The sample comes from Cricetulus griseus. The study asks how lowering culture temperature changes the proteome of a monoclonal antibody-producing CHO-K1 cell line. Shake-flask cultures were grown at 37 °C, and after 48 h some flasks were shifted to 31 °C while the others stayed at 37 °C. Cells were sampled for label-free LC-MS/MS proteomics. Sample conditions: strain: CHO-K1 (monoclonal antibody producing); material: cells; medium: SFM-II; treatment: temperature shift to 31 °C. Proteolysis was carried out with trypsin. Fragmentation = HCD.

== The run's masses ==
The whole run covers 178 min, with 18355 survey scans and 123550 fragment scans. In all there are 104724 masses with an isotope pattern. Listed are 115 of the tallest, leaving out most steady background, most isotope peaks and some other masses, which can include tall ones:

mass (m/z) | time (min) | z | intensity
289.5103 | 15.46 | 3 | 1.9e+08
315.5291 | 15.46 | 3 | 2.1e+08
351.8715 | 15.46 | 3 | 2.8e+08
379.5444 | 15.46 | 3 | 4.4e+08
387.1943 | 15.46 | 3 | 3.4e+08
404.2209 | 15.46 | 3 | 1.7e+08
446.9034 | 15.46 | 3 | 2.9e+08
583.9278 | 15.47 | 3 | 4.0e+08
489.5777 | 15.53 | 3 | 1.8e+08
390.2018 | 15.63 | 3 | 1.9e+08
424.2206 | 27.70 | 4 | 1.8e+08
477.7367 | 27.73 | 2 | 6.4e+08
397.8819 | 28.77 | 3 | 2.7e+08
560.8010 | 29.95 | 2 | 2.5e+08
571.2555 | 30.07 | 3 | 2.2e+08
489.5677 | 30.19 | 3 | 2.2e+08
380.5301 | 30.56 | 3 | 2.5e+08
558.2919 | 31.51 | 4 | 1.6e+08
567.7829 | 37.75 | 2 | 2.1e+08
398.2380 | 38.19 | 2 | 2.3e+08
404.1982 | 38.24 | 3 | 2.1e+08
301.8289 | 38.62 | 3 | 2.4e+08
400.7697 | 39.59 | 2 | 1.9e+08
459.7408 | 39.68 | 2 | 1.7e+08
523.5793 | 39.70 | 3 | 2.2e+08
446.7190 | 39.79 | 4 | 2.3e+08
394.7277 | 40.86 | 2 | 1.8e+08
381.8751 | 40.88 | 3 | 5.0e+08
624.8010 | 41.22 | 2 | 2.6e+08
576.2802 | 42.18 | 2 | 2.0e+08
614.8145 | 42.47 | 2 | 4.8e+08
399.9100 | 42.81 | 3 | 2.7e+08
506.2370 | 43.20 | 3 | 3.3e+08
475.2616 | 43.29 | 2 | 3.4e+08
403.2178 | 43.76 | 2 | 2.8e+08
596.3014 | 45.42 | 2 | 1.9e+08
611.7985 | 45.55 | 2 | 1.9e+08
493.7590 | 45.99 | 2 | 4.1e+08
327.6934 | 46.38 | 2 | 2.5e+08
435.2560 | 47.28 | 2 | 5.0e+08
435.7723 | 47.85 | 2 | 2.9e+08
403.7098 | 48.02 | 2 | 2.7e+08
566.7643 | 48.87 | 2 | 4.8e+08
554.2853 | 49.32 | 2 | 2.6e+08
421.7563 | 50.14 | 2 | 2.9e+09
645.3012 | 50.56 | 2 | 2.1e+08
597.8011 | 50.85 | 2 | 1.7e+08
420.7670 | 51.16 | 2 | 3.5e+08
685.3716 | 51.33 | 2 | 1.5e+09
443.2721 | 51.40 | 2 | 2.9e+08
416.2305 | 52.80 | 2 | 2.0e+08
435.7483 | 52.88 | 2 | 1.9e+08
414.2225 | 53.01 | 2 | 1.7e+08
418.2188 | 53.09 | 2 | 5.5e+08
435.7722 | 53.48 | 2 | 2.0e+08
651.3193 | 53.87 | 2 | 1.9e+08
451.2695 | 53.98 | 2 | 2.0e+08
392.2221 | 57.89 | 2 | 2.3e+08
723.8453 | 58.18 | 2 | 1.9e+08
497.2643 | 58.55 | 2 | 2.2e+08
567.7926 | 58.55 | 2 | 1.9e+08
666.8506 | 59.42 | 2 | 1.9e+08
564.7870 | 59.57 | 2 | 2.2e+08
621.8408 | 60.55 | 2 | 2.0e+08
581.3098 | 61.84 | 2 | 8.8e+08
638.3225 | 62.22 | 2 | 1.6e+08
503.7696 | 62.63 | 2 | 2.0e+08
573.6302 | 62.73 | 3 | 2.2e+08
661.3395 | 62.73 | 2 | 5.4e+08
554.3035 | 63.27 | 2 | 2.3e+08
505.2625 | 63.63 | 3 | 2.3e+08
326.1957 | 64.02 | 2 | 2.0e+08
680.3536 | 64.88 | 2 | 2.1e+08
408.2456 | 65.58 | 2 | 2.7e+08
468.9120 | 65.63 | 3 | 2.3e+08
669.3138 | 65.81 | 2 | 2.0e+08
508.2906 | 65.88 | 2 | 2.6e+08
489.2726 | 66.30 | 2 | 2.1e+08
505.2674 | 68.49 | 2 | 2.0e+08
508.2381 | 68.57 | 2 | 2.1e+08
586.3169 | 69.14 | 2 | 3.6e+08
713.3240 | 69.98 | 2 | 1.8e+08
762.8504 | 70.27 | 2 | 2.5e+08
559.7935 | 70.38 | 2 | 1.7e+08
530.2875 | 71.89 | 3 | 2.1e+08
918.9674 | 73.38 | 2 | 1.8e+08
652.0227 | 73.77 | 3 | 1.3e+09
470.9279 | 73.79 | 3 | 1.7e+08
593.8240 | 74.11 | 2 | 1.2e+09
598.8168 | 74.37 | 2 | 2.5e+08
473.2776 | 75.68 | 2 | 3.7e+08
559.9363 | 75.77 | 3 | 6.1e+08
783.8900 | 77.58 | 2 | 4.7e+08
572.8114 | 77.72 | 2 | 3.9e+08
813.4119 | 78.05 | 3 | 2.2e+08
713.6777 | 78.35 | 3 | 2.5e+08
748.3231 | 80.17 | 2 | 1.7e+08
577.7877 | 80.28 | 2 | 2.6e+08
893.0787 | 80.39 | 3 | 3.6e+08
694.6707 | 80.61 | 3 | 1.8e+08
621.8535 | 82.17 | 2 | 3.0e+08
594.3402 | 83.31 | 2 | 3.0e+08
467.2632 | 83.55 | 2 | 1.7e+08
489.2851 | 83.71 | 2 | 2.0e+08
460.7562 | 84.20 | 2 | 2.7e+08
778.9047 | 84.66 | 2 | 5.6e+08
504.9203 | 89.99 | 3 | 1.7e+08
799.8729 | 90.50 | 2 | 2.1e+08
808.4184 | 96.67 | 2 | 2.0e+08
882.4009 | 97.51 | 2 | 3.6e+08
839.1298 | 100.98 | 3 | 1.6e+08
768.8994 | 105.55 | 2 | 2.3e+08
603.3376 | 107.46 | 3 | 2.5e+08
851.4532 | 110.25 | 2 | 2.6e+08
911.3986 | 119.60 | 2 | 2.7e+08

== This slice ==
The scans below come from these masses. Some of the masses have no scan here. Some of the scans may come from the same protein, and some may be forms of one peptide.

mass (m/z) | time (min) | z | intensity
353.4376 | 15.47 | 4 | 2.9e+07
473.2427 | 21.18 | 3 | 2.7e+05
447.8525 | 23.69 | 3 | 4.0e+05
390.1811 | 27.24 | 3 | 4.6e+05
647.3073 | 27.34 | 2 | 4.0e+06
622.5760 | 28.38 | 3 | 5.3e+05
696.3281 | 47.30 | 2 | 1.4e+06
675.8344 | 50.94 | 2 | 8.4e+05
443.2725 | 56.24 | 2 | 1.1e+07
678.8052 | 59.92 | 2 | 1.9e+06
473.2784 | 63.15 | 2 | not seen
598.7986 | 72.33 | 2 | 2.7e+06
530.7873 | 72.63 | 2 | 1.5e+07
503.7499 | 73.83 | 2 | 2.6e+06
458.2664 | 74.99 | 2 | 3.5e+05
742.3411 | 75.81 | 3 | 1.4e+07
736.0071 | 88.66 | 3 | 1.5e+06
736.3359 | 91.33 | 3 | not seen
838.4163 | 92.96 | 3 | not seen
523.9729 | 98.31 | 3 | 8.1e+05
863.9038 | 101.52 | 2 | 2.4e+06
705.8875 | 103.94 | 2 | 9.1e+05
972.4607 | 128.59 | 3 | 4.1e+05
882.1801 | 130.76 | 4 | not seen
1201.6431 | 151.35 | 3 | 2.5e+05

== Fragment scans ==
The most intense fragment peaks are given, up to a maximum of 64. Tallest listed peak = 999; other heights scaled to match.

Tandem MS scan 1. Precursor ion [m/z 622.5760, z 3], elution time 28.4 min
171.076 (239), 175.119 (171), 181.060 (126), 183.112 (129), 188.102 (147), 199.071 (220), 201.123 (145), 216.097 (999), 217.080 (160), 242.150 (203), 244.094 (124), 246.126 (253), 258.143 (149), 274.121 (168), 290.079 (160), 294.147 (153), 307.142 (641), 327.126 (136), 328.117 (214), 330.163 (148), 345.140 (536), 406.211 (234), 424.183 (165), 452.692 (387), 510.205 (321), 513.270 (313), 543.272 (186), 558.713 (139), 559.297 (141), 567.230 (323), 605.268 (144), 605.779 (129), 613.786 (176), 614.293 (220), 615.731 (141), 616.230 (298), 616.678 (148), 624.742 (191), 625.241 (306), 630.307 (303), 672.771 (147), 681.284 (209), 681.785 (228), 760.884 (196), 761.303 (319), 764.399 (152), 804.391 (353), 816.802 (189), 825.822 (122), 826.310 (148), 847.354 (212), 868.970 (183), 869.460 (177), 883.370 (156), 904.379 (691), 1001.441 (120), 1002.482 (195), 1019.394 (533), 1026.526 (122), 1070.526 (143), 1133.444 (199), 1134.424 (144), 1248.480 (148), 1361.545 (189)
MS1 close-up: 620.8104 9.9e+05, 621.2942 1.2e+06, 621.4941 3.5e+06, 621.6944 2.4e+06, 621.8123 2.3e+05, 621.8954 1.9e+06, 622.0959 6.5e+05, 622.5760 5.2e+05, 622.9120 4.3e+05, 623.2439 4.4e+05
Annotated peaks:
307.142: y2 +C[Carbamidomethyl]K
406.211: y3 +V
543.272: y4 +H
630.307: y5 +S
847.354: y7 +GC[Carbamidomethyl]
424.183: y7(2+)
904.379: y8 +G
452.692: y8(2+)
1019.394: y9 +N[Deamidated]
510.205: y9(2+)
1133.444: y10 +N
567.230: y10(2+)
1248.480: y11 +D
624.742: y11(2+)
1361.545: y12 +L
681.284: y12(2+)
761.303: y13(2+) +C[Carbamidomethyl]
825.822: y14(2+) +E
216.097: b2 +TN
345.140: b3 +E
558.713: y10-NH3(2+)
615.731: y11-H2O(2+)
616.230: y11-NH3(2+)
672.771: y12-NH3(2+)
816.802: y14-H2O(2+)
199.071: b2-NH3
327.126: b3-H2O
328.117: b3-NH3
188.102: a2
244.094: int NE
246.126: int C[Carbamidomethyl]L-CO
274.121: int C[Carbamidomethyl]L
290.079: int EC[Carbamidomethyl]
681.785: y12(2+) 13C
Peptide candidates:
  TNEC[Carbamidomethyl]LDNN[Deamidated]GGC[Carbamidomethyl]SHVC[Carbamidomethyl]K	99%
Source protein: Low-density lipoprotein receptor (LDLR, P35950)

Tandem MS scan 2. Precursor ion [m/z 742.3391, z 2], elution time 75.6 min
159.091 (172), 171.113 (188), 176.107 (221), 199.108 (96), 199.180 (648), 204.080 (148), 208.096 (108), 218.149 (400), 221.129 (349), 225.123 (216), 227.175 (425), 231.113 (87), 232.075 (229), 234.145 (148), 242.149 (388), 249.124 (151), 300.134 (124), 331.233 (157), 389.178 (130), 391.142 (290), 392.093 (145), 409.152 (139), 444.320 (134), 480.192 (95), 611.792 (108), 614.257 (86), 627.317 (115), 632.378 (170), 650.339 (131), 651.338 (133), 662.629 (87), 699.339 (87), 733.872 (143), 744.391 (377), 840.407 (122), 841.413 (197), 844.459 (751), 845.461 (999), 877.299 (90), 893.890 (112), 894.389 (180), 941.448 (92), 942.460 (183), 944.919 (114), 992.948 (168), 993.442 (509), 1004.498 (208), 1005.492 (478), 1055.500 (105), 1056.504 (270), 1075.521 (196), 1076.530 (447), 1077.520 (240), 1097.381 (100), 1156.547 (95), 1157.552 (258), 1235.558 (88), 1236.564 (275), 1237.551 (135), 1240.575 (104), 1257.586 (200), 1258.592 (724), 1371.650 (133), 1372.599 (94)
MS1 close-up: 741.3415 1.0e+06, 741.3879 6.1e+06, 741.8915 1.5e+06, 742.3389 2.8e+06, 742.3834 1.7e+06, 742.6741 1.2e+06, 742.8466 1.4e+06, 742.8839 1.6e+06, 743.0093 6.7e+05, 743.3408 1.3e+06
Annotated peaks:
218.149: y2 +AK
331.233: y3 +L
444.320: y4 +L
632.378: y6 +GM
844.459: y8 +PD
1004.498: y9 +C[Carbamidomethyl]
1075.521: y10 +A
1235.558: y11 +C[Carbamidomethyl]
249.124: b2 +FT
409.152: b3 +C[Carbamidomethyl]
480.192: b4 +A
231.113: b2-H2O
391.142: b3-H2O
221.129: a2
627.317: int PDGMLL
Peptide candidates:
  FTC[Carbamidomethyl]AC[Carbamidomethyl]PDGMLLAK	99%
Source protein: Low-density lipoprotein receptor (LDLR, P35950)

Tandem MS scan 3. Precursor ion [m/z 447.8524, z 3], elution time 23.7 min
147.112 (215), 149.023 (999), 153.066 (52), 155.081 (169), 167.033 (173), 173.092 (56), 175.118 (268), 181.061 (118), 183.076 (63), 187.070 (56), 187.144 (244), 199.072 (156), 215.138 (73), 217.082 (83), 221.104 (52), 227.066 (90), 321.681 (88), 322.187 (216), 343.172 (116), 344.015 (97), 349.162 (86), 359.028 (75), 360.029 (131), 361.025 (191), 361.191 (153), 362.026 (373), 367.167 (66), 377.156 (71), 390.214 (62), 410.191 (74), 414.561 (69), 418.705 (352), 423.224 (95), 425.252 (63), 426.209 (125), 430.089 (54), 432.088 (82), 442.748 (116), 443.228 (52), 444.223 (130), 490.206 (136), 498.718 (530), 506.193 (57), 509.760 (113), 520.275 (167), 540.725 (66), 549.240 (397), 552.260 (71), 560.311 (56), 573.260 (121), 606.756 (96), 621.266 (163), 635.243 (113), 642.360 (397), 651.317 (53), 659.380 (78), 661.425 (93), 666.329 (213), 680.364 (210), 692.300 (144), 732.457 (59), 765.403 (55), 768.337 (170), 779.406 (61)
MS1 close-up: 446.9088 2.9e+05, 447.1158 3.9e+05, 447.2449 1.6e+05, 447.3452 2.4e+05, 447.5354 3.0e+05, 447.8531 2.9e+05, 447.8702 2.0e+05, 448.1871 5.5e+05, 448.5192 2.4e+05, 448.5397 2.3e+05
Annotated peaks:
175.118: y1 +R
322.187: y2 +F
361.191: y5(2+) +RNE
418.705: y6(2+) +D
498.718: y7(2+) +C[Carbamidomethyl]
549.240: y8(2+) +T
606.756: y9(2+) +D
410.191: y6-NH3(2+)
490.206: y7-NH3(2+)
540.725: y8-NH3(2+)
227.066: b2-H2O
217.082: a2
Peptide candidates:
  EDTC[Carbamidomethyl]DRNEFR	99%
Source protein: Low-density lipoprotein receptor (LDLR, P35950)

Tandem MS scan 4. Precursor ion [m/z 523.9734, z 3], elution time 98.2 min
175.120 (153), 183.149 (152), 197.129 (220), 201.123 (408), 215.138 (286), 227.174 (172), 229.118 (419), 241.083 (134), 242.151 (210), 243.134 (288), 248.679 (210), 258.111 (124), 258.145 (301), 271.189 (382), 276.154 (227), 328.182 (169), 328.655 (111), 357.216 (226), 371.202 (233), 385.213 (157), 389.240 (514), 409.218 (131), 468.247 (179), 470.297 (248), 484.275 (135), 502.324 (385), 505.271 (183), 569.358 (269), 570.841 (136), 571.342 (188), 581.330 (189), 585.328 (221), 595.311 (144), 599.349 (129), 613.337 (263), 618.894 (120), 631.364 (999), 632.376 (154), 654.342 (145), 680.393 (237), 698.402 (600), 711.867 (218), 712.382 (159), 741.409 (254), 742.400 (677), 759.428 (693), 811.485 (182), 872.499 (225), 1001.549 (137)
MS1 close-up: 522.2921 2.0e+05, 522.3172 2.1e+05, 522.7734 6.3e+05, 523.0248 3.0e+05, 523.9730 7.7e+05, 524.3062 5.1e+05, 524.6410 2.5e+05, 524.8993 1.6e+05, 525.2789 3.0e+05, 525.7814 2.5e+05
Annotated peaks:
276.154: y2 +EK
389.240: y3 +L
502.324: y4 +I
631.364: y5 +E
759.428: y6 +Q
872.499: y7 +L
1001.549: y8 +E
357.216: b3 +LKD
470.297: b4 +L
569.358: b5 +V
698.402: b6 +E
811.485: b7 +L
258.145: y2-H2O
741.409: y6-H2O
742.400: y6-NH3
680.393: b6-H2O
201.123: int DL-CO
215.138: int EL-CO
227.174: int IL
229.118: int DL
242.151: int LQ
243.134: int EL
484.275: int LQEI
Peptide candidates:
  LKDLVELQEILEK	99%
Source protein: Fanconi anemia group D2 protein isoform X1 (Fancd2, A0A9J7GFM5)

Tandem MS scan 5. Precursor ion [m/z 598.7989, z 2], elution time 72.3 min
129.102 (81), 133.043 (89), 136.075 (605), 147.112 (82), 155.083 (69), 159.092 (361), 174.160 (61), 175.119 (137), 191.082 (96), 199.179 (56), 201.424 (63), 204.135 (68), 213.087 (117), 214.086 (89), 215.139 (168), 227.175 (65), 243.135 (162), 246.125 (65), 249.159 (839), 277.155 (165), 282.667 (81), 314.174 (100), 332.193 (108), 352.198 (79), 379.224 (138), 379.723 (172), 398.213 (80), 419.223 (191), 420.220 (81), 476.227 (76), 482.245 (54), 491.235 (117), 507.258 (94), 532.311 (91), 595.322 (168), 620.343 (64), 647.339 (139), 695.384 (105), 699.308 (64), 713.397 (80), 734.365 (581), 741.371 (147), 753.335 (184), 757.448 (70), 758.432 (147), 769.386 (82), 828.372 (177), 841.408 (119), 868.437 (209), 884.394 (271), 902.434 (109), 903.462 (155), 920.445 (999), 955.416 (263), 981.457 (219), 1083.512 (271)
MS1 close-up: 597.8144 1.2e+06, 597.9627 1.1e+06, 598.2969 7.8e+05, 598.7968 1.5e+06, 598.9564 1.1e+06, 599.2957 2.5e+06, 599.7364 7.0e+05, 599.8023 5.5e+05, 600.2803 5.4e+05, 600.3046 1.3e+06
Annotated peaks:
147.112: y1 +K
204.135: y2 +G
332.193: y3 +Q
419.223: y4 +S
532.311: y5 +L
647.339: y6 +D
734.365: y7 +S
920.445: y8 +W
1083.512: y9 +Y
277.155: b2 +IY
129.102: y1-H2O
902.434: y8-H2O
249.159: a2
136.075: immonium Y
159.092: immonium W
Peptide candidates:
  IYWSDLSQGK	99%
Source protein: Low-density lipoprotein receptor (LDLR, P35950)

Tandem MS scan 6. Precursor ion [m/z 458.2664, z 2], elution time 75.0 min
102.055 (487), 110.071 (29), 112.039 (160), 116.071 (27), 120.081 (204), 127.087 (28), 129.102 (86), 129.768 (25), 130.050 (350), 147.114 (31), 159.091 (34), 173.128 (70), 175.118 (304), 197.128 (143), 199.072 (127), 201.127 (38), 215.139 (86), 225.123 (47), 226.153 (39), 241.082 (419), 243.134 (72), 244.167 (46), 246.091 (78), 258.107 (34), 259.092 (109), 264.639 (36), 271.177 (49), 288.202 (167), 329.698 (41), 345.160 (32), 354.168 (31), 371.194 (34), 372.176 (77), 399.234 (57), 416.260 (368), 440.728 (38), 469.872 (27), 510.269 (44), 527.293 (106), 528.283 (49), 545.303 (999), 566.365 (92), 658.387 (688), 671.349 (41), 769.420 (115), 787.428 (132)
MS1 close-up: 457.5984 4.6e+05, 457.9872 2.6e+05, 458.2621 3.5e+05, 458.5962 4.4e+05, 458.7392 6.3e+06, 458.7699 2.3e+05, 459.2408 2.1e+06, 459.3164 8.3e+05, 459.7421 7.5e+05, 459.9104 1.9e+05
Annotated peaks:
175.118: y1 +R
288.202: y2 +L
416.260: y3 +Q
545.303: y4 +E
658.387: y5 +L
329.698: y5(2+)
787.428: y6 +E
271.177: y2-NH3
399.234: y3-NH3
527.293: y4-H2O
264.639: y4-NH3(2+)
769.420: y6-H2O
215.139: int EL-CO
225.123: int EL-H2O
243.134: int EL
258.107: int EQ
371.194: int LEQ
372.176: int ELE
102.055: immonium E
Peptide candidates:
  KELEQLR	80%
  KELELQR	15%
Different peptides fit this precursor.
Source protein: Galactose-3-O-sulfotransferase 2 (Gal3st2, A0A9J7J7M7), if the peptide is right

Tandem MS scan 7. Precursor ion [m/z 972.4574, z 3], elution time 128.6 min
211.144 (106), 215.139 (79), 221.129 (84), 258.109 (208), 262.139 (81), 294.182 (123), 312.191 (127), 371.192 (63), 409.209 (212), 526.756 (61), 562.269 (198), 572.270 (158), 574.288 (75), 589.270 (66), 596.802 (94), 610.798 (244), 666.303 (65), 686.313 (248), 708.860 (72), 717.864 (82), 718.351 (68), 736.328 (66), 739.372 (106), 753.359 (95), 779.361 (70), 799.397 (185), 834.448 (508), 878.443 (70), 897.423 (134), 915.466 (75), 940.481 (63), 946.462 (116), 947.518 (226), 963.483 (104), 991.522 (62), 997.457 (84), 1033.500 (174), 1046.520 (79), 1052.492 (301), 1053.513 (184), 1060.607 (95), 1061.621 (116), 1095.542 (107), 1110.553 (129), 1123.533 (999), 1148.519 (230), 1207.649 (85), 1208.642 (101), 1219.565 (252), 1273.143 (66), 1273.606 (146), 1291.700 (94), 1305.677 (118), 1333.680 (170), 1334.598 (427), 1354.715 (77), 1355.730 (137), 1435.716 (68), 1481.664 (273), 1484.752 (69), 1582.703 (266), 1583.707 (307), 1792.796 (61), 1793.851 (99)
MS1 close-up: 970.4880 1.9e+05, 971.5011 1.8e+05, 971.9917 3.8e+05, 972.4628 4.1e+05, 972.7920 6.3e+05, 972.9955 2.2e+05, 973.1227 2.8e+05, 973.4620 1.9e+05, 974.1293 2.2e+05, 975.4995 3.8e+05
Annotated peaks:
262.139: y2 +DK
409.209: y3 +F
572.270: y4 +Y
686.313: y5 +N
799.397: y6 +L
946.462: y7 +F
1033.500: y8 +S
1148.519: y9 +D
1219.565: y10 +A
1334.598: y11 +D
1481.664: y12 +F
1582.703: y13 +T
258.109: b3 +GAE
371.192: b4 +L
739.372: b7 +PRD
1052.492: b10 +PSE
526.756: b10(2+)
1123.533: b11 +A
562.269: b11(2+)
610.798: b12(2+) +P
1333.680: b13 +I
717.864: b14(2+) +T
708.860: b14-H2O(2+)
1095.542: a11
1305.677: a13
211.144: int LP
215.139: int IT
294.182: int PIT-H2O
312.191: int PIT
574.288: int PITFD
1583.707: y13 13C
Peptide candidates:
  GAELPRDPSEAPITFDADSFLNYFDK	99%
Source protein: Ecdysoneless cell cycle regulator (Ecd, G3I2P4)
Likely also present: LAM[Oxidation]QEFM[Oxidation]ILPVGASTFR/2 at m/z 971.98, with b6 736.328, y8 834.448, y10 1060.607, y11 1207.649, y12 1354.715

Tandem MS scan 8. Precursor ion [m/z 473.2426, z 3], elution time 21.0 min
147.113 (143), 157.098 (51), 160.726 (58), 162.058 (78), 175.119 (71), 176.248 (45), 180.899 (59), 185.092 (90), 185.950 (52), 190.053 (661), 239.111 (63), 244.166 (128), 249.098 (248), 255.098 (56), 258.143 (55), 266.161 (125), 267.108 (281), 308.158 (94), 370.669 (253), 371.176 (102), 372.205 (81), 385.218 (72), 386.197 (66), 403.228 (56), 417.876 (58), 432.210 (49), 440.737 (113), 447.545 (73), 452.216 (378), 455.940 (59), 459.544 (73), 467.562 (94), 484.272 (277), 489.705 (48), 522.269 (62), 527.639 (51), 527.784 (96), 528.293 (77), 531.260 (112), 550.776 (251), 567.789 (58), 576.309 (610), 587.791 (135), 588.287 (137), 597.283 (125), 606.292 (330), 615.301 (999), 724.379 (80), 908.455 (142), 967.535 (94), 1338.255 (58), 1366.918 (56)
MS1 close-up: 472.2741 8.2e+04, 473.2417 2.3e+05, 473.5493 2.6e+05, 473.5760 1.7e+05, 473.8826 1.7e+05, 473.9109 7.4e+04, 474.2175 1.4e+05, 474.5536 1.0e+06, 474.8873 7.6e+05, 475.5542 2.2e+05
Annotated peaks:
147.113: y1 +K
244.166: y2 +P
385.218: y7(2+)
967.535: y9 +PT
484.272: y9(2+)
527.784: y10(2+) +S
576.309: y11(2+) +P
267.108: b2 +[Acetyl]-SH
587.791: b11(2+)
567.789: y11-NH3(2+)
249.098: b2-H2O
239.111: a2
467.562: precursor-NH3(3+)
Peptide candidates:
  [Acetyl]-SHPSPTARPSNPK	99%
Source protein: Peptidyl-prolyl cis-trans isomerase D (LOC100752921, A0A3L7IHP4)

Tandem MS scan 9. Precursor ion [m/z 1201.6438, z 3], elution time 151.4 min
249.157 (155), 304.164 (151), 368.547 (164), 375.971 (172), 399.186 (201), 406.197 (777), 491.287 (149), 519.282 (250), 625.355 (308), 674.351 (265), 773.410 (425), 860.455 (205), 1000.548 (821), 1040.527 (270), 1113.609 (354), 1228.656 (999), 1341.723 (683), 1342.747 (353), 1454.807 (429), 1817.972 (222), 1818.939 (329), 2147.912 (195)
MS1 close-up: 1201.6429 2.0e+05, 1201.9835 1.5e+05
Annotated peaks:
304.164: y2 +ER
674.351: y5 +QEL
773.410: y6 +V
1000.548: y8 +NI
1113.609: y9 +I
1228.656: y10 +D
1341.723: y11 +L
1454.807: y12 +L
1817.972: y15 +SFE
406.197: b3 +ELY
519.282: b4 +I
491.287: a4
399.186: int PSVD
625.355: int PSVDLL
Peptide candidates:
  ELYIPSVDLLTAQDLLSFELLDINIVQELER selected as M+1	90%
Source protein: Next to BRCA1 gene 1 protein (Nbr1, A0A061I2H1)

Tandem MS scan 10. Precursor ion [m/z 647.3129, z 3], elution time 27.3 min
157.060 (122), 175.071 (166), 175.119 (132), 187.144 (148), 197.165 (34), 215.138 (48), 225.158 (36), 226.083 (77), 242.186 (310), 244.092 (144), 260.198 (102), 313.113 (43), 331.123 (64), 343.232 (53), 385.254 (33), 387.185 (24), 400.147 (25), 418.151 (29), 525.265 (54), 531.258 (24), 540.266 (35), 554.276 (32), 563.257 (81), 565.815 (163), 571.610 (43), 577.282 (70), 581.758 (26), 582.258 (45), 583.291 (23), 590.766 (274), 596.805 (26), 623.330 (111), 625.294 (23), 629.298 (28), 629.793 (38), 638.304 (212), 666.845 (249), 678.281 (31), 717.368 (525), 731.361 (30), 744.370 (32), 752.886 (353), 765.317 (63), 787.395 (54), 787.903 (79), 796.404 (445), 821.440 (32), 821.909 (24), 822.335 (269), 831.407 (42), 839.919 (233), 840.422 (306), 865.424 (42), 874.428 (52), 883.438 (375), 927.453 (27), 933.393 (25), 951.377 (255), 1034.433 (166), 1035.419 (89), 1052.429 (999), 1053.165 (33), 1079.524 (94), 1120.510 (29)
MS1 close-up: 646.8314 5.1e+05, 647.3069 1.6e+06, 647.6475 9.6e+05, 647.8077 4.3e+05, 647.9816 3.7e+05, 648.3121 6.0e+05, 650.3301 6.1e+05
Annotated peaks:
175.119: y1 +R
385.254: y3 +PL
565.815: y10(2+)
623.330: y11(2+) +D
666.845: y12(2+) +S
717.368: y13(2+) +T
752.886: y14(2+) +A
796.404: y15(2+) +S
839.919: y16(2+) +S
883.438: y17(2+) +S
175.071: b2 +SS
744.370: y14-NH3(2+)
787.395: y15-H2O(2+)
831.407: y16-NH3(2+)
874.428: y17-H2O(2+)
157.060: b2-H2O
244.092: b3-H2O
331.123: b4-H2O
418.151: b5-H2O
787.903: y15-H2O(2+) 13C
840.422: y16(2+) 13C
Peptide candidates:
  SSSSSATSDTATSTQRPLR	99%
Source protein: RNA-binding protein 15 (Rbm15, A0A8C2L987)
Likely also present: LKTEGSDLC[Carbamidomethyl]DR/2 at m/z 647.31, with b2 242.186, b3 343.232, y4 563.257, y5 678.281, y6 765.317, y7 822.335, y8 951.377, y9 1052.429

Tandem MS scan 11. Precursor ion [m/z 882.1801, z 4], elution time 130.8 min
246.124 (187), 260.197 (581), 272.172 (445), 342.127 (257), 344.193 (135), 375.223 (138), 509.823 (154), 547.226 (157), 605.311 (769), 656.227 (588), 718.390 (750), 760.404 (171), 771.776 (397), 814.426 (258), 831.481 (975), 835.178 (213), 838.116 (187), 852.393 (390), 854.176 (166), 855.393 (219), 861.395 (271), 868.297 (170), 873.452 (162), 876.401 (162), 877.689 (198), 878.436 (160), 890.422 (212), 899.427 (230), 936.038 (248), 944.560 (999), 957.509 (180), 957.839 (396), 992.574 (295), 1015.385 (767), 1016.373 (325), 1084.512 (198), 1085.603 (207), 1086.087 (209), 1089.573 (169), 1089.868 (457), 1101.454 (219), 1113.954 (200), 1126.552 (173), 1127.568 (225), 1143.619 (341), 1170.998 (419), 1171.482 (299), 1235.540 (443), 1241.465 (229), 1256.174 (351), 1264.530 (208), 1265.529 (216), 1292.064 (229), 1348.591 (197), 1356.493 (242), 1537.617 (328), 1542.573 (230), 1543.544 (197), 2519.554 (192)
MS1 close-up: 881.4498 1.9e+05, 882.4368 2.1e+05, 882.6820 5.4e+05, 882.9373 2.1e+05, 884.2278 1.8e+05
Annotated peaks:
260.197: y2 +LK
375.223: y3 +D
605.311: y5 +TE
718.390: y6 +I
831.481: y7 +L
944.560: y8 +L
936.038: y16(2+)
992.574: y17(2+) +I
1085.603: y19(2+) +AD
1256.174: y22(2+) +PED
957.509: y25(3+) +PDF
656.227: b7
868.297: b9 +PD
1015.385: b10 +F
1241.465: b12 +PE
1356.493: b13 +D
1542.573: b15 +AD
771.776: b15(2+)
1170.998: b22(2+)
861.395: b24(3+) +KI
877.689: precursor-H2O(4+)
342.127: int PED
957.839: y25(3+) 13C
Peptide candidates:
  DGSGDSHPDFPEDADIDLKDVDKILLITEDLK	90%
Source protein: Peptidyl-prolyl cis-trans isomerase D (LOC100752921, A0A3L7IHP4)

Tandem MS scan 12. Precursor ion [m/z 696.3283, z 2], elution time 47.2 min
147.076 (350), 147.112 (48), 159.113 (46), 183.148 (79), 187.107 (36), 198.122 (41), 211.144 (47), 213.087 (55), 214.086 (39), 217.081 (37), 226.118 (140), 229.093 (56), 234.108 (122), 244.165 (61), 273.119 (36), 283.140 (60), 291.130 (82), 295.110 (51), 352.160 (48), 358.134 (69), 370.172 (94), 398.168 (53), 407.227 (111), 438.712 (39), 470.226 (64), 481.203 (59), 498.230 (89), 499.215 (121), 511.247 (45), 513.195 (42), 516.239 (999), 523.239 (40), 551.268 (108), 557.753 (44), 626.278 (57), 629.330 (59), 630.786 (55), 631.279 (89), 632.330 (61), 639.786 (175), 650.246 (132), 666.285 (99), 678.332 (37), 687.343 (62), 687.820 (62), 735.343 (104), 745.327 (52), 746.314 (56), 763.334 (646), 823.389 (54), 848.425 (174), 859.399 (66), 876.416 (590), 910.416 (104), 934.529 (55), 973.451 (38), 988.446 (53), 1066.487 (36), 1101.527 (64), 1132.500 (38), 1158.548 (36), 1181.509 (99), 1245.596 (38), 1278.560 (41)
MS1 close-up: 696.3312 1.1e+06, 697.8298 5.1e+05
Annotated peaks:
147.076: y1 +Q
234.108: y2 +S
291.130: y3 +G
516.239: y5 +PQ
629.330: y6 +I
1066.487: y10
1181.509: y11 +D
1278.560: y12 +P
639.786: y12(2+)
211.144: b2 +LP
511.247: b5 +DNA
626.278: b6 +D
763.334: b7 +H
876.416: b8 +I
438.712: b8(2+)
1101.527: b10 +PQ
551.268: b10(2+)
1158.548: b11 +G
217.081: y2-NH3
273.119: y3-H2O
498.230: y5-H2O
499.215: y5-NH3
630.786: y12-H2O(2+)
631.279: y12-NH3(2+)
745.327: b7-H2O
746.314: b7-NH3
859.399: b8-NH3
183.148: a2
735.343: a7
848.425: a8
687.820: precursor-NH3(2+)
198.122: int PQ-CO
213.087: int PD
226.118: int PQ
283.140: int PQG
370.172: int PQGS
398.168: int PDNA
513.195: int PDNAD
650.246: int PDNADH
Peptide candidates:
  LPDNADHIPQGSQ	99%
Source protein: Ecdysoneless cell cycle regulator (Ecd, G3I2P4)

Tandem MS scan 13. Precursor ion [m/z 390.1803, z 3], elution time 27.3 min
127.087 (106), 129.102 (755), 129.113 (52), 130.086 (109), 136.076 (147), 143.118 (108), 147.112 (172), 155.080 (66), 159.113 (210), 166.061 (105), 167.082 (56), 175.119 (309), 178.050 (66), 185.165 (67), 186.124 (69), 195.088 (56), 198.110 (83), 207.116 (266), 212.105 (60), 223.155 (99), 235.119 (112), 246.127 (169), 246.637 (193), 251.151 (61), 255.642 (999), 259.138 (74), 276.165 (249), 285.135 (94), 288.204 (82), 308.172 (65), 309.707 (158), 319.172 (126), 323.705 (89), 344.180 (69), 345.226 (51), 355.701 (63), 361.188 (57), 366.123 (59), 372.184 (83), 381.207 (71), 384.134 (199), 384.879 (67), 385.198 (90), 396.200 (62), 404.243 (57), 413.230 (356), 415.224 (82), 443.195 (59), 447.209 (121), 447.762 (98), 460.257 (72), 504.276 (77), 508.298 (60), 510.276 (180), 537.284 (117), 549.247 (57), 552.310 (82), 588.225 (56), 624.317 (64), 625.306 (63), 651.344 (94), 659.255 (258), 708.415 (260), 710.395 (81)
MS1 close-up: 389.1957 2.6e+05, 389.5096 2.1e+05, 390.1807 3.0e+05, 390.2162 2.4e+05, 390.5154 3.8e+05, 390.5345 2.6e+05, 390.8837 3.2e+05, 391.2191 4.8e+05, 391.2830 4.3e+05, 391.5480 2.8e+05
Annotated peaks:
175.119: y1 +R
276.165: y2 +T
413.230: y3 +H
207.116: y3(2+)
510.276: y4 +P
255.642: y4(2+)
625.306: y5 +D
447.209: y7(2+) +HM
549.247: y9(2+) +GF
659.255: b6
259.138: y2-NH3
396.200: y3-NH3
198.110: y3-H2O(2+)
246.637: y4-H2O(2+)
384.134: int HMD
129.113: immonium R
Peptide candidates:
  AGFHMDPHTR	99%
Source protein: Low-density lipoprotein receptor (LDLR, P35950)

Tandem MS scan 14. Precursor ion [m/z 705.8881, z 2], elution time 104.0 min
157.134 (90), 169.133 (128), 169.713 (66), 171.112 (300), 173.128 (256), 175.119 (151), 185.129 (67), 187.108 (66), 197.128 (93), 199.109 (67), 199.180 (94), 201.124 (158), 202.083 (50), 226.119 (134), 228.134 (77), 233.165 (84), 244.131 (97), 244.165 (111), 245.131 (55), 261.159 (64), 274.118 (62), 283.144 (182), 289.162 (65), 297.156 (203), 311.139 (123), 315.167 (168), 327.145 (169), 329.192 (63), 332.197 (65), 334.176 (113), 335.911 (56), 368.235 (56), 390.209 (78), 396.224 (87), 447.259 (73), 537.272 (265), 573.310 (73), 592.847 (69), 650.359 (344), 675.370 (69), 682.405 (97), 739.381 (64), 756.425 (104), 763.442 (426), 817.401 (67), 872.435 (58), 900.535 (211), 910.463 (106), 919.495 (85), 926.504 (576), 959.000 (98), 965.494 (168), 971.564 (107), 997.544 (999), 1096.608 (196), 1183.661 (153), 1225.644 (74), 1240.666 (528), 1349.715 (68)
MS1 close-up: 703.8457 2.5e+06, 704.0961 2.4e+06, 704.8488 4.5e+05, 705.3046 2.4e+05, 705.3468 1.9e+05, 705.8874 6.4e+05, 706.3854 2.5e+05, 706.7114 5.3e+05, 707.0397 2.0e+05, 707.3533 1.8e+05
Annotated peaks:
175.119: y1 +R
289.162: y2 +N
390.209: y3 +T
537.272: y4 +F
650.359: y5 +L
763.442: y6 +L
926.504: y7 +Y
997.544: y8 +A
1096.608: y9 +V
1240.666: y11 +GS
171.112: b2 +AV
228.134: b3 +G
315.167: b4 +S
297.156: b4-H2O
396.224: b5-H2O
187.108: int SV
226.119: int VGS-H2O
233.165: int LF-CO
244.131: int VGS
261.159: int LF
334.176: int VAY
447.259: int VAYL
Peptide candidates:
  AVGSVAYLLFTNR	99%
Source protein: Low-density lipoprotein receptor (LDLR, P35950)

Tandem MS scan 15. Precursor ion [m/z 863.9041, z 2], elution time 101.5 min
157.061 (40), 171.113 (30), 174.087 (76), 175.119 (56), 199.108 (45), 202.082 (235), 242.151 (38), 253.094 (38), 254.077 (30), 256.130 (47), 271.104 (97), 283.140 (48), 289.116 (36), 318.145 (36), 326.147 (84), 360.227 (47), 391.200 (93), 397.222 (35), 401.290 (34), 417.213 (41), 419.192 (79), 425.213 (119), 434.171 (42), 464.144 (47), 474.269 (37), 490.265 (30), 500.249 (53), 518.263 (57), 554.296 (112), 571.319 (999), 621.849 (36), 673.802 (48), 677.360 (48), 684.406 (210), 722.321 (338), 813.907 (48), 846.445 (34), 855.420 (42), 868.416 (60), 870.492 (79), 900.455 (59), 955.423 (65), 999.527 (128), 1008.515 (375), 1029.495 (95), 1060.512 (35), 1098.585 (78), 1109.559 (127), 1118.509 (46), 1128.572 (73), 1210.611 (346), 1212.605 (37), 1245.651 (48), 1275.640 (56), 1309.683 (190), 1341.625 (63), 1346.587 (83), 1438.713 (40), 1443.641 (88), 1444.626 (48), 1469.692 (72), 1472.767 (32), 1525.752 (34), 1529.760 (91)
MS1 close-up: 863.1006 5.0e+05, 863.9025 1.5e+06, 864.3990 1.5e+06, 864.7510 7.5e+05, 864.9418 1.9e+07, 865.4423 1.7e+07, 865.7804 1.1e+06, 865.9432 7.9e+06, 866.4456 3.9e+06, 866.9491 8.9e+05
Annotated peaks:
360.227: y3 +NVK
474.269: y4 +N
571.319: y5 +P
684.406: y6 +I
870.492: y7 +W
999.527: y8 +E
1128.572: y9 +E
1275.640: y10 +F
1438.713: y11 +Y
1525.752: y12 +S
202.082: b2 +NS
289.116: b3 +S
554.296: y5-NH3
271.104: b3-H2O
434.171: b4-H2O
174.087: a2
326.147: int PNN
397.222: int WIP
425.213: int PNNV
Peptide candidates:
  NSSYFEEWIPNNVK	75%

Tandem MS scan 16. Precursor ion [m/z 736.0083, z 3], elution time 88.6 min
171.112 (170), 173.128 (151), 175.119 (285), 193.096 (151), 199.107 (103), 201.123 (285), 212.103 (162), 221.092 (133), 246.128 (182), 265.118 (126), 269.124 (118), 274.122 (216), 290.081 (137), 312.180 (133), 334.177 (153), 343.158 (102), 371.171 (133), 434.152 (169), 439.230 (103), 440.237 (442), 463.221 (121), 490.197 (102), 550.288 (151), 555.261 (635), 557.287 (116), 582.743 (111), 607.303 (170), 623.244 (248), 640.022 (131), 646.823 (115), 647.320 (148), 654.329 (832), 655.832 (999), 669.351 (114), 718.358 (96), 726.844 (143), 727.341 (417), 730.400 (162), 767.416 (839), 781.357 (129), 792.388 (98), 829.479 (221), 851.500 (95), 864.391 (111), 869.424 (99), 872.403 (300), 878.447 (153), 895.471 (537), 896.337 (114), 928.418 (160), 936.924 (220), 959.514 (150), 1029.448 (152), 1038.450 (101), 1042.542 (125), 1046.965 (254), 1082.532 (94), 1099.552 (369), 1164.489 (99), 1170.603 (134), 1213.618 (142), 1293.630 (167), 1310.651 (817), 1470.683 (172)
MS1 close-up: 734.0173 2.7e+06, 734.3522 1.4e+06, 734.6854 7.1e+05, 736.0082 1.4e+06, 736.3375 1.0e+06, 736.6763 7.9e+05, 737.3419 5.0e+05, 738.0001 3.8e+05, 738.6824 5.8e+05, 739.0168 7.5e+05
Annotated peaks:
175.119: y1 +R
312.180: y2 +H
440.237: y3 +Q
555.261: y4 +D
654.329: y5 +V
767.416: y6 +L
895.471: y7 +Q
1042.542: y8 +F
1099.552: y9 +G
550.288: y9(2+)
1213.618: y10 +N
607.303: y10(2+)
1310.651: y11 +P
655.832: y11(2+)
1470.683: y12 +C[Carbamidomethyl]
792.388: y13(2+) +L
872.403: y14(2+) +C[Carbamidomethyl]
936.924: y15(2+) +E
1046.965: y17(2+) +GY
171.112: b2 +IG
334.177: b3 +Y
463.221: b4 +E
623.244: b5 +C[Carbamidomethyl]
1164.489: b10
878.447: y7-NH3
439.230: y7-H2O(2+)
1082.532: y9-NH3
1293.630: y11-NH3
646.823: y11-H2O(2+)
647.320: y11-NH3(2+)
726.844: y12-H2O(2+)
727.341: y12-NH3(2+)
928.418: y15-NH3(2+)
1038.450: y17-NH3(2+)
193.096: int GY-CO
212.103: int PN
221.092: int GY
246.128: int C[Carbamidomethyl]L-CO
269.124: int PNG
274.122: int C[Carbamidomethyl]L
290.081: int EC[Carbamidomethyl]
343.158: int VDQ
371.171: int LC[Carbamidomethyl]P
434.152: int C[Carbamidomethyl]LC[Carbamidomethyl]
Peptide candidates:
  IGYEC[Carbamidomethyl]LC[Carbamidomethyl]PNGFQLVDQHR	99%
Source protein: Low-density lipoprotein receptor (LDLR, P35950)

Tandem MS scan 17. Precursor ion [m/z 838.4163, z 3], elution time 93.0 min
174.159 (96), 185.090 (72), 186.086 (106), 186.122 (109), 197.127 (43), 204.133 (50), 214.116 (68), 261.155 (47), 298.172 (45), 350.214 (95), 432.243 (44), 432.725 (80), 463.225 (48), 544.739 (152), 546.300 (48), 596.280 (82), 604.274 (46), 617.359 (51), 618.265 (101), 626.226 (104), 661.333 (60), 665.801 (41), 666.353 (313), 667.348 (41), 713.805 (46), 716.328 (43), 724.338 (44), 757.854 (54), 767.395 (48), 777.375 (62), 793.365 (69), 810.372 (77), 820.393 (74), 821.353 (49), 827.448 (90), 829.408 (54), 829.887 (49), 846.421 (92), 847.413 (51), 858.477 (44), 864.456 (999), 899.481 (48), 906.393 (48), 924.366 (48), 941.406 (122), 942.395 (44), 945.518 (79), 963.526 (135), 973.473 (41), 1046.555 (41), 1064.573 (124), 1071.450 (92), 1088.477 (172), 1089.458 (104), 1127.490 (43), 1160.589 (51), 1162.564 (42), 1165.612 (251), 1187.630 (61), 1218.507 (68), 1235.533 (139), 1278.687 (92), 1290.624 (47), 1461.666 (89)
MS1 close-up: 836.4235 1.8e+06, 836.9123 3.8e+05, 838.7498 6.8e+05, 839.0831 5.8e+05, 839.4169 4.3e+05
Annotated peaks:
204.133: y2 +GK
432.243: y4 +LD
666.353: y6 +PH
767.395: y7 +T
864.456: y8 +P
432.725: y8(2+)
963.526: y9 +V
1064.573: y10 +T
1165.612: y11 +T
1278.687: y12 +I
186.086: b2 +NA
941.406: b10
1088.477: b11 +F
1235.533: b12 +F
186.122: y2-H2O
847.413: y8-NH3
945.518: y9-H2O
1046.555: y10-H2O
924.366: b10-NH3
1071.450: b11-NH3
1218.507: b12-NH3
197.127: int VP
298.172: int TVP
463.225: int PHLD
546.300: int PTPHL
Peptide candidates:
  NAGPNTNGSQFFITTVPTPHLDGK	99%
Source protein: Peptidyl-prolyl cis-trans isomerase D (LOC100752921, A0A3L7IHP4)

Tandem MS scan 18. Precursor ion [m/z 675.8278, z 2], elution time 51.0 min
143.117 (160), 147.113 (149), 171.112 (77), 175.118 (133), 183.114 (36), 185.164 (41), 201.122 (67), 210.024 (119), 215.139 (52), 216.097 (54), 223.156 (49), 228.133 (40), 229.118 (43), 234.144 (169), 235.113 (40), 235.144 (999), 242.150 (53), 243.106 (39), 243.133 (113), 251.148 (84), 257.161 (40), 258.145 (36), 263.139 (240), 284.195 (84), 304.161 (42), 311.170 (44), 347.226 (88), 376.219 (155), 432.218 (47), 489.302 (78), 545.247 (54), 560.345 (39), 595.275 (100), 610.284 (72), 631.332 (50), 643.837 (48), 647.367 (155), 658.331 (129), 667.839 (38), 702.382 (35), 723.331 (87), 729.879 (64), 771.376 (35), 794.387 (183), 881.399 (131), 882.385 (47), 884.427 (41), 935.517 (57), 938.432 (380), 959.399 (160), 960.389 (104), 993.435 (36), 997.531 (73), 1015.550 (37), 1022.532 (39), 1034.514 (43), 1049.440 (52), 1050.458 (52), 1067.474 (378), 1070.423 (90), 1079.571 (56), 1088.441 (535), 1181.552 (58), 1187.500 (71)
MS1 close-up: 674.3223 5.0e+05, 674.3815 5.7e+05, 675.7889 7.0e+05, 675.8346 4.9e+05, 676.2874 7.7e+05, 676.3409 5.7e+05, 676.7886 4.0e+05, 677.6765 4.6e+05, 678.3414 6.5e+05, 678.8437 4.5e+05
Annotated peaks:
175.118: y1 +R
304.161: y2 +E
432.218: y3 +Q
595.275: y4 +Y
723.331: y5 +Q
794.387: y6 +A
881.399: y7 +S
938.432: y8 +G
1067.474: y9 +E
171.112: b2 +GL
284.195: b3 +I
1049.440: y9-H2O
1050.458: y9-NH3
143.117: a2
216.097: int GSA
Peptide candidates:
  GLIEGSAQYQER	90%
Source protein: Ecdysoneless cell cycle regulator (Ecd, G3I2P4)

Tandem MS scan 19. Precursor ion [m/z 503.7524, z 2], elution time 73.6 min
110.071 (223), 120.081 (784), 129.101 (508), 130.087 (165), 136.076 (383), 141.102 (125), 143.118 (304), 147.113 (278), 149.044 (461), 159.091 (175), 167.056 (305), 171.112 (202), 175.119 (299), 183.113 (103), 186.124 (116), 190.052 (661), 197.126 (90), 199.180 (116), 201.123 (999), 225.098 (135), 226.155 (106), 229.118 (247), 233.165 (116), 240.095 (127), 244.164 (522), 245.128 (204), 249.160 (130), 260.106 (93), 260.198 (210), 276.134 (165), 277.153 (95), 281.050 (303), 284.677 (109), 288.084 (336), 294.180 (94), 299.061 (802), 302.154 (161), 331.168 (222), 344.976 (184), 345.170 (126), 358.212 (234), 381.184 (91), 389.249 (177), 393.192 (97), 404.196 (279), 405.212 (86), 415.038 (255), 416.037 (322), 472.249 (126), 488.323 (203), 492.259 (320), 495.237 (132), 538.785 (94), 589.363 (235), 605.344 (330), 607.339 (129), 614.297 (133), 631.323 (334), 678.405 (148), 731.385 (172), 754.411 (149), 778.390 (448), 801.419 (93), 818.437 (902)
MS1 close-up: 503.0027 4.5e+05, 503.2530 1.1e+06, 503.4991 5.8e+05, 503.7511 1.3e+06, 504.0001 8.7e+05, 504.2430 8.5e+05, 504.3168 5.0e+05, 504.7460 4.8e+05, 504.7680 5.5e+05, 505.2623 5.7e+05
Annotated peaks:
147.113: y1 +K
244.164: y2 +P
404.196: y3 +C[Carbamidomethyl]
631.323: y5 +QV
778.390: y6 +F
229.118: b2 +DL
129.101: y1-H2O
130.087: y1-NH3
226.155: y2-H2O
614.297: y5-NH3
381.184: y6-NH3(2+)
201.123: a2
495.237: precursor-NH3(2+)
120.081: immonium F
Peptide candidates:
  DLFQVC[Carbamidomethyl]PK	99%
Source protein: GPI-anchor transamidase (Pigk, A0A8C2LJB6)

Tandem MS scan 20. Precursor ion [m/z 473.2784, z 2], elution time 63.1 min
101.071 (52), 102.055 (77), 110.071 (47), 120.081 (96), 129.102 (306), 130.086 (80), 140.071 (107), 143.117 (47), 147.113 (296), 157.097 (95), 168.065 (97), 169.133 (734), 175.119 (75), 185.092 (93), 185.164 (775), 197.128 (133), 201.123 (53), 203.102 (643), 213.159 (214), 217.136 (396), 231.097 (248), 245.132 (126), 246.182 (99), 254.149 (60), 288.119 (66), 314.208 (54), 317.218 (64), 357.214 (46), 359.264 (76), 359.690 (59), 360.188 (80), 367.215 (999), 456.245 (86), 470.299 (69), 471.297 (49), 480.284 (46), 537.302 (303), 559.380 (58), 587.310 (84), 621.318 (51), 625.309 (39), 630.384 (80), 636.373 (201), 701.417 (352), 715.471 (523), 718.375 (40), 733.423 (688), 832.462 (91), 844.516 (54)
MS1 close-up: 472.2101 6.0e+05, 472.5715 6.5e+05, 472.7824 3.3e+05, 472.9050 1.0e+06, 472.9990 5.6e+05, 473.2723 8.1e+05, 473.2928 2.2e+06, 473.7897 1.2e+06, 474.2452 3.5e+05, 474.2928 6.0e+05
Annotated peaks:
147.113: y1 +K
246.182: y2 +V
359.264: y3 +L
559.380: y5 +SL
715.471: y7 +GV
844.516: y8 +E
231.097: b2 +TE
288.119: b3 +G
587.310: b6 +VSL
129.102: y1-H2O
130.086: y1-NH3
203.102: a2
314.208: int SLL
357.214: int GVSL
102.055: immonium E
Peptide candidates:
  TEGVSLLVK	55%
  LMAAAELVK	35%
Different peptides fit this precursor.
Source protein: Large ribosomal subunit protein uL30 (Rpl7l1, G3HR61), if the peptide is right
Likely also present: LVPVGYGIK/2 at m/z 473.29, with b2 213.159, y3 317.218, y4 480.284, y5 537.302, y6 636.373, y7 733.423

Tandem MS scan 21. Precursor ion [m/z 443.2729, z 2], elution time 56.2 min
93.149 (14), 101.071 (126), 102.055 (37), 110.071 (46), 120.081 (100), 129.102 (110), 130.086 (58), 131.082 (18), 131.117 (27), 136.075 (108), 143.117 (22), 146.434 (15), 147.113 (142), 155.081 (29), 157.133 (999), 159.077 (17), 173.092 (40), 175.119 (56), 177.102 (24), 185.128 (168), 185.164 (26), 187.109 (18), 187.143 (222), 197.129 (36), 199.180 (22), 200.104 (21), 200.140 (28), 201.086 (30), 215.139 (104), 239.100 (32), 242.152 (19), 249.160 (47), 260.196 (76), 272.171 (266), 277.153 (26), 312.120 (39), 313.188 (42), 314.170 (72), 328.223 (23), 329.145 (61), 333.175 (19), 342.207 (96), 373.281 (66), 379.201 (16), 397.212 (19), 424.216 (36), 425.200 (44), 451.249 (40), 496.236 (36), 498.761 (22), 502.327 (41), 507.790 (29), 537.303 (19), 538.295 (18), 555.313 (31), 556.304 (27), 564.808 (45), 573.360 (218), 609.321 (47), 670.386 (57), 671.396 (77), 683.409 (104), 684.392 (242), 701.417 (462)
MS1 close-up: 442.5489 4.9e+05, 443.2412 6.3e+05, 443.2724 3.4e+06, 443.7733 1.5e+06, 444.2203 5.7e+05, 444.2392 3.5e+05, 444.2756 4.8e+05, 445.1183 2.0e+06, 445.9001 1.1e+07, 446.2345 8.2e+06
Annotated peaks:
147.113: y1 +K
260.196: y2 +L
373.281: y3 +L
502.327: y4 +E
573.360: y5 +A
701.417: y6 +Q
185.128: b2 +AI
313.188: b3 +Q
129.102: y1-H2O
130.086: y1-NH3
683.409: y6-H2O
684.392: y6-NH3
342.207: y6-H2O(2+)
496.236: b5-NH3
609.321: b6-NH3
157.133: a2
173.092: int AE-CO
200.104: int QA
201.086: int AE
242.152: int IQ
314.170: int AEL
329.145: int QAE
101.071: immonium Q
102.055: immonium E
Peptide candidates:
  AIQAELLK	99%
Source protein: Peptidyl-prolyl cis-trans isomerase D (LOC100752921, A0A3L7IHP4)

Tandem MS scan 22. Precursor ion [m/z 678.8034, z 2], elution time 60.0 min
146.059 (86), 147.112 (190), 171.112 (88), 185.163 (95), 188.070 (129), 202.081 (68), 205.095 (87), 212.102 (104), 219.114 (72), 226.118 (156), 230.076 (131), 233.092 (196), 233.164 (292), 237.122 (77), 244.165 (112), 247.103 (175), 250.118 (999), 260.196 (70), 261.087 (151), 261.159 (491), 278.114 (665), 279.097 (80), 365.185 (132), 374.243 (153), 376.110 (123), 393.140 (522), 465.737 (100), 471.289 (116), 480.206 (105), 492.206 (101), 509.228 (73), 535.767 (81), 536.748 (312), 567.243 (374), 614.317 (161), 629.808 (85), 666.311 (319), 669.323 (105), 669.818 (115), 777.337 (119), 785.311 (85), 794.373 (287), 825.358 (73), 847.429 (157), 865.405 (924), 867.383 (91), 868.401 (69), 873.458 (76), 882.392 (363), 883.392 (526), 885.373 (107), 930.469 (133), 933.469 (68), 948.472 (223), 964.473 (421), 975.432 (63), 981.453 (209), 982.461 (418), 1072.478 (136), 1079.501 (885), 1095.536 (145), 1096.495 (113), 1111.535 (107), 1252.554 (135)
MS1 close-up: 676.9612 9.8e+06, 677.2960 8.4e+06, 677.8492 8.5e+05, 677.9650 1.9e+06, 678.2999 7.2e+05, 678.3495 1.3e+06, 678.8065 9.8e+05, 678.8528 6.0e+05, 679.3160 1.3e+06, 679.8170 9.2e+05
Annotated peaks:
147.112: y1 +K
365.185: y3 +SM
480.206: y4 +D
567.243: y5 +S
666.311: y6 +V
794.373: y7 +Q
865.405: y8 +A
964.473: y9 +V
1079.501: y10 +D
278.114: b2 +NY
393.140: b3 +D
492.206: b4 +V
777.337: y7-NH3
261.087: b2-NH3
376.110: b3-NH3
250.118: a2
171.112: int VA
279.097: int YD
Peptide candidates:
  NYDVAQVSDSMK	99%
Source protein: Ecdysoneless cell cycle regulator (Ecd, G3I2P4)

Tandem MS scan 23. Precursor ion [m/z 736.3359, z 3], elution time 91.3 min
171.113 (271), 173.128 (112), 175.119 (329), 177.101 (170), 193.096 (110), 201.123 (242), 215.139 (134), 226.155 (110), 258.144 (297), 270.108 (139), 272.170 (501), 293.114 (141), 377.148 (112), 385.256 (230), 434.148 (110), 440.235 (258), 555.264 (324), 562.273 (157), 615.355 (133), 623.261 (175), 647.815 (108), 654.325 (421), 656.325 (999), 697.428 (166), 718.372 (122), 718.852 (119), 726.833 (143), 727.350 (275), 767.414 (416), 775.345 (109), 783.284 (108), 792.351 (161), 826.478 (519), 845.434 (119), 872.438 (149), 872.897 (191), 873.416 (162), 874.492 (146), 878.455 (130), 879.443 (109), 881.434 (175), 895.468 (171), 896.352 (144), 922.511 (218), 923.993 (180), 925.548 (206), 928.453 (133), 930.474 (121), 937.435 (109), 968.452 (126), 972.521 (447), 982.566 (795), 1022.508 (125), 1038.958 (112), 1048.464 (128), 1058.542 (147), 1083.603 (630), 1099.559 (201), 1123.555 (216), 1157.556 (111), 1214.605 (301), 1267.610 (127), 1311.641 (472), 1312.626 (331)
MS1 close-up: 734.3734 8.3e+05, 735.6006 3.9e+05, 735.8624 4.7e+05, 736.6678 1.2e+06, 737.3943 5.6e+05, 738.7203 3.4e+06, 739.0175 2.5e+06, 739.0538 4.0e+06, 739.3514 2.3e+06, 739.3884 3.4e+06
Relative to scan 16, this peptide measures about 0.98 Da heavier. Recurring here: scan 16's b2, y1, y3, y4, y5, y6, y7 and y9. Shifted by that mass, divided by the ion's charge: scan 16's y10 to 1214.605, y11 to 1311.641, y11(2+) to 656.325, y14(2+) to 872.897, y15(2+) to 937.435.
Annotated peaks:
175.119: y1 +R
440.235: y3 +QH
555.264: y4 +D
654.325: y5 +V
767.414: y6 +L
895.468: y7 +Q
1099.559: y9 +GF
1214.605: y10 +N[Deamidated]
1311.641: y11 +P
656.325: y11(2+)
872.897: y14(2+) +C[Carbamidomethyl]LC[Carbamidomethyl]
937.435: y15(2+) +E
171.113: b2 +IG
623.261: b5 +YEC[Carbamidomethyl]
896.352: b7 +LC[Carbamidomethyl]
878.455: y7-NH3
647.815: y11-NH3(2+)
1038.958: y17-NH3(2+)
270.108: int PN[Deamidated]G
Peptide candidates:
  IGYEC[Carbamidomethyl]LC[Carbamidomethyl]PN[Deamidated]GFQLVDQHR	98%
Source protein: Low-density lipoprotein receptor (LDLR, P35950)

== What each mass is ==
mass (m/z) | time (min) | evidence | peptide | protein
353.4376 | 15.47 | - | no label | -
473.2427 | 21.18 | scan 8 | [Acetyl]-SHPSPTARPSNPK | Peptidyl-prolyl cis-trans isomerase D (A0A3L7IHP4)
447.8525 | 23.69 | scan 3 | EDTC[Carbamidomethyl]DRNEFR | LDLR
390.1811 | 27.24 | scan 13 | AGFHMDPHTR | LDLR
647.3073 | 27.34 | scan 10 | SSSSSATSDTATSTQRPLR | Rbm15
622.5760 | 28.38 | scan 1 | TNEC[Carbamidomethyl]LDNN[Deamidated]GGC[Carbamidomethyl]SHVC[Carbamidomethyl]K | LDLR
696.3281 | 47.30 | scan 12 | LPDNADHIPQGSQ | Ecd
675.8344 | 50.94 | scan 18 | GLIEGSAQYQER | Ecd
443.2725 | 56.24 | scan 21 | AIQAELLK | Peptidyl-prolyl cis-trans isomerase D (A0A3L7IHP4)
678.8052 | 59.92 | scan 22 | NYDVAQVSDSMK | Ecd
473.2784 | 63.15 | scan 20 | TEGVSLLVK (uncertain) | Rpl7l1, if the peptide is right
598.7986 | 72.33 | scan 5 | IYWSDLSQGK | LDLR
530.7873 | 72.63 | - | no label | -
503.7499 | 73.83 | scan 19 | DLFQVC[Carbamidomethyl]PK | Pigk
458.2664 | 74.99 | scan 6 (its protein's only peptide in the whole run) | KELEQLR (uncertain) | Gal3st2, if the peptide is right (rests on one peptide)
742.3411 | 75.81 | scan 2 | FTC[Carbamidomethyl]AC[Carbamidomethyl]PDGMLLAK | LDLR
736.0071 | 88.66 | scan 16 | IGYEC[Carbamidomethyl]LC[Carbamidomethyl]PNGFQLVDQHR | LDLR
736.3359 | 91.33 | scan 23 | IGYEC[Carbamidomethyl]LC[Carbamidomethyl]PN[Deamidated]GFQLVDQHR | LDLR
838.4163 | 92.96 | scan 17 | NAGPNTNGSQFFITTVPTPHLDGK | Peptidyl-prolyl cis-trans isomerase D (A0A3L7IHP4)
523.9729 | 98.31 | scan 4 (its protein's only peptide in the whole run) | LKDLVELQEILEK | Fancd2 (rests on one peptide)
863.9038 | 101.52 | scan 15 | NSSYFEEWIPNNVK (uncertain) | -
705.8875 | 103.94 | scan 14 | AVGSVAYLLFTNR | LDLR
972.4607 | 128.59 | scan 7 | GAELPRDPSEAPITFDADSFLNYFDK | Ecd
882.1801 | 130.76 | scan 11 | DGSGDSHPDFPEDADIDLKDVDKILLITEDLK | Peptidyl-prolyl cis-trans isomerase D (A0A3L7IHP4)
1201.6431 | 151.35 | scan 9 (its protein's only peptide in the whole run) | ELYIPSVDLLTAQDLLSFELLDINIVQELER selected as M+1 | Nbr1 (rests on one peptide)

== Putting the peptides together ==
- Scans 1, 2, 3, 5, 13, 14, 16 and 23: 7 peptides of Low-density lipoprotein receptor (LDLR, P35950). These scans cover residues 24-33, 316-331, 335-352, 382-391, 395-407, 442-451 and 694-706 of its 862 residues.
- Scans 7, 12, 18 and 22: 4 peptides of Ecdysoneless cell cycle regulator (Ecd, G3I2P4). These scans cover residues 348-359, 447-458, 469-494 and 628-640 of its 640 residues.
- Scans 8, 11, 17 and 21: 4 peptides of Peptidyl-prolyl cis-trans isomerase D (LOC100752921, A0A3L7IHP4). These scans cover residues 2-14, 122-145, 196-227 and 342-349 of its 370 residues.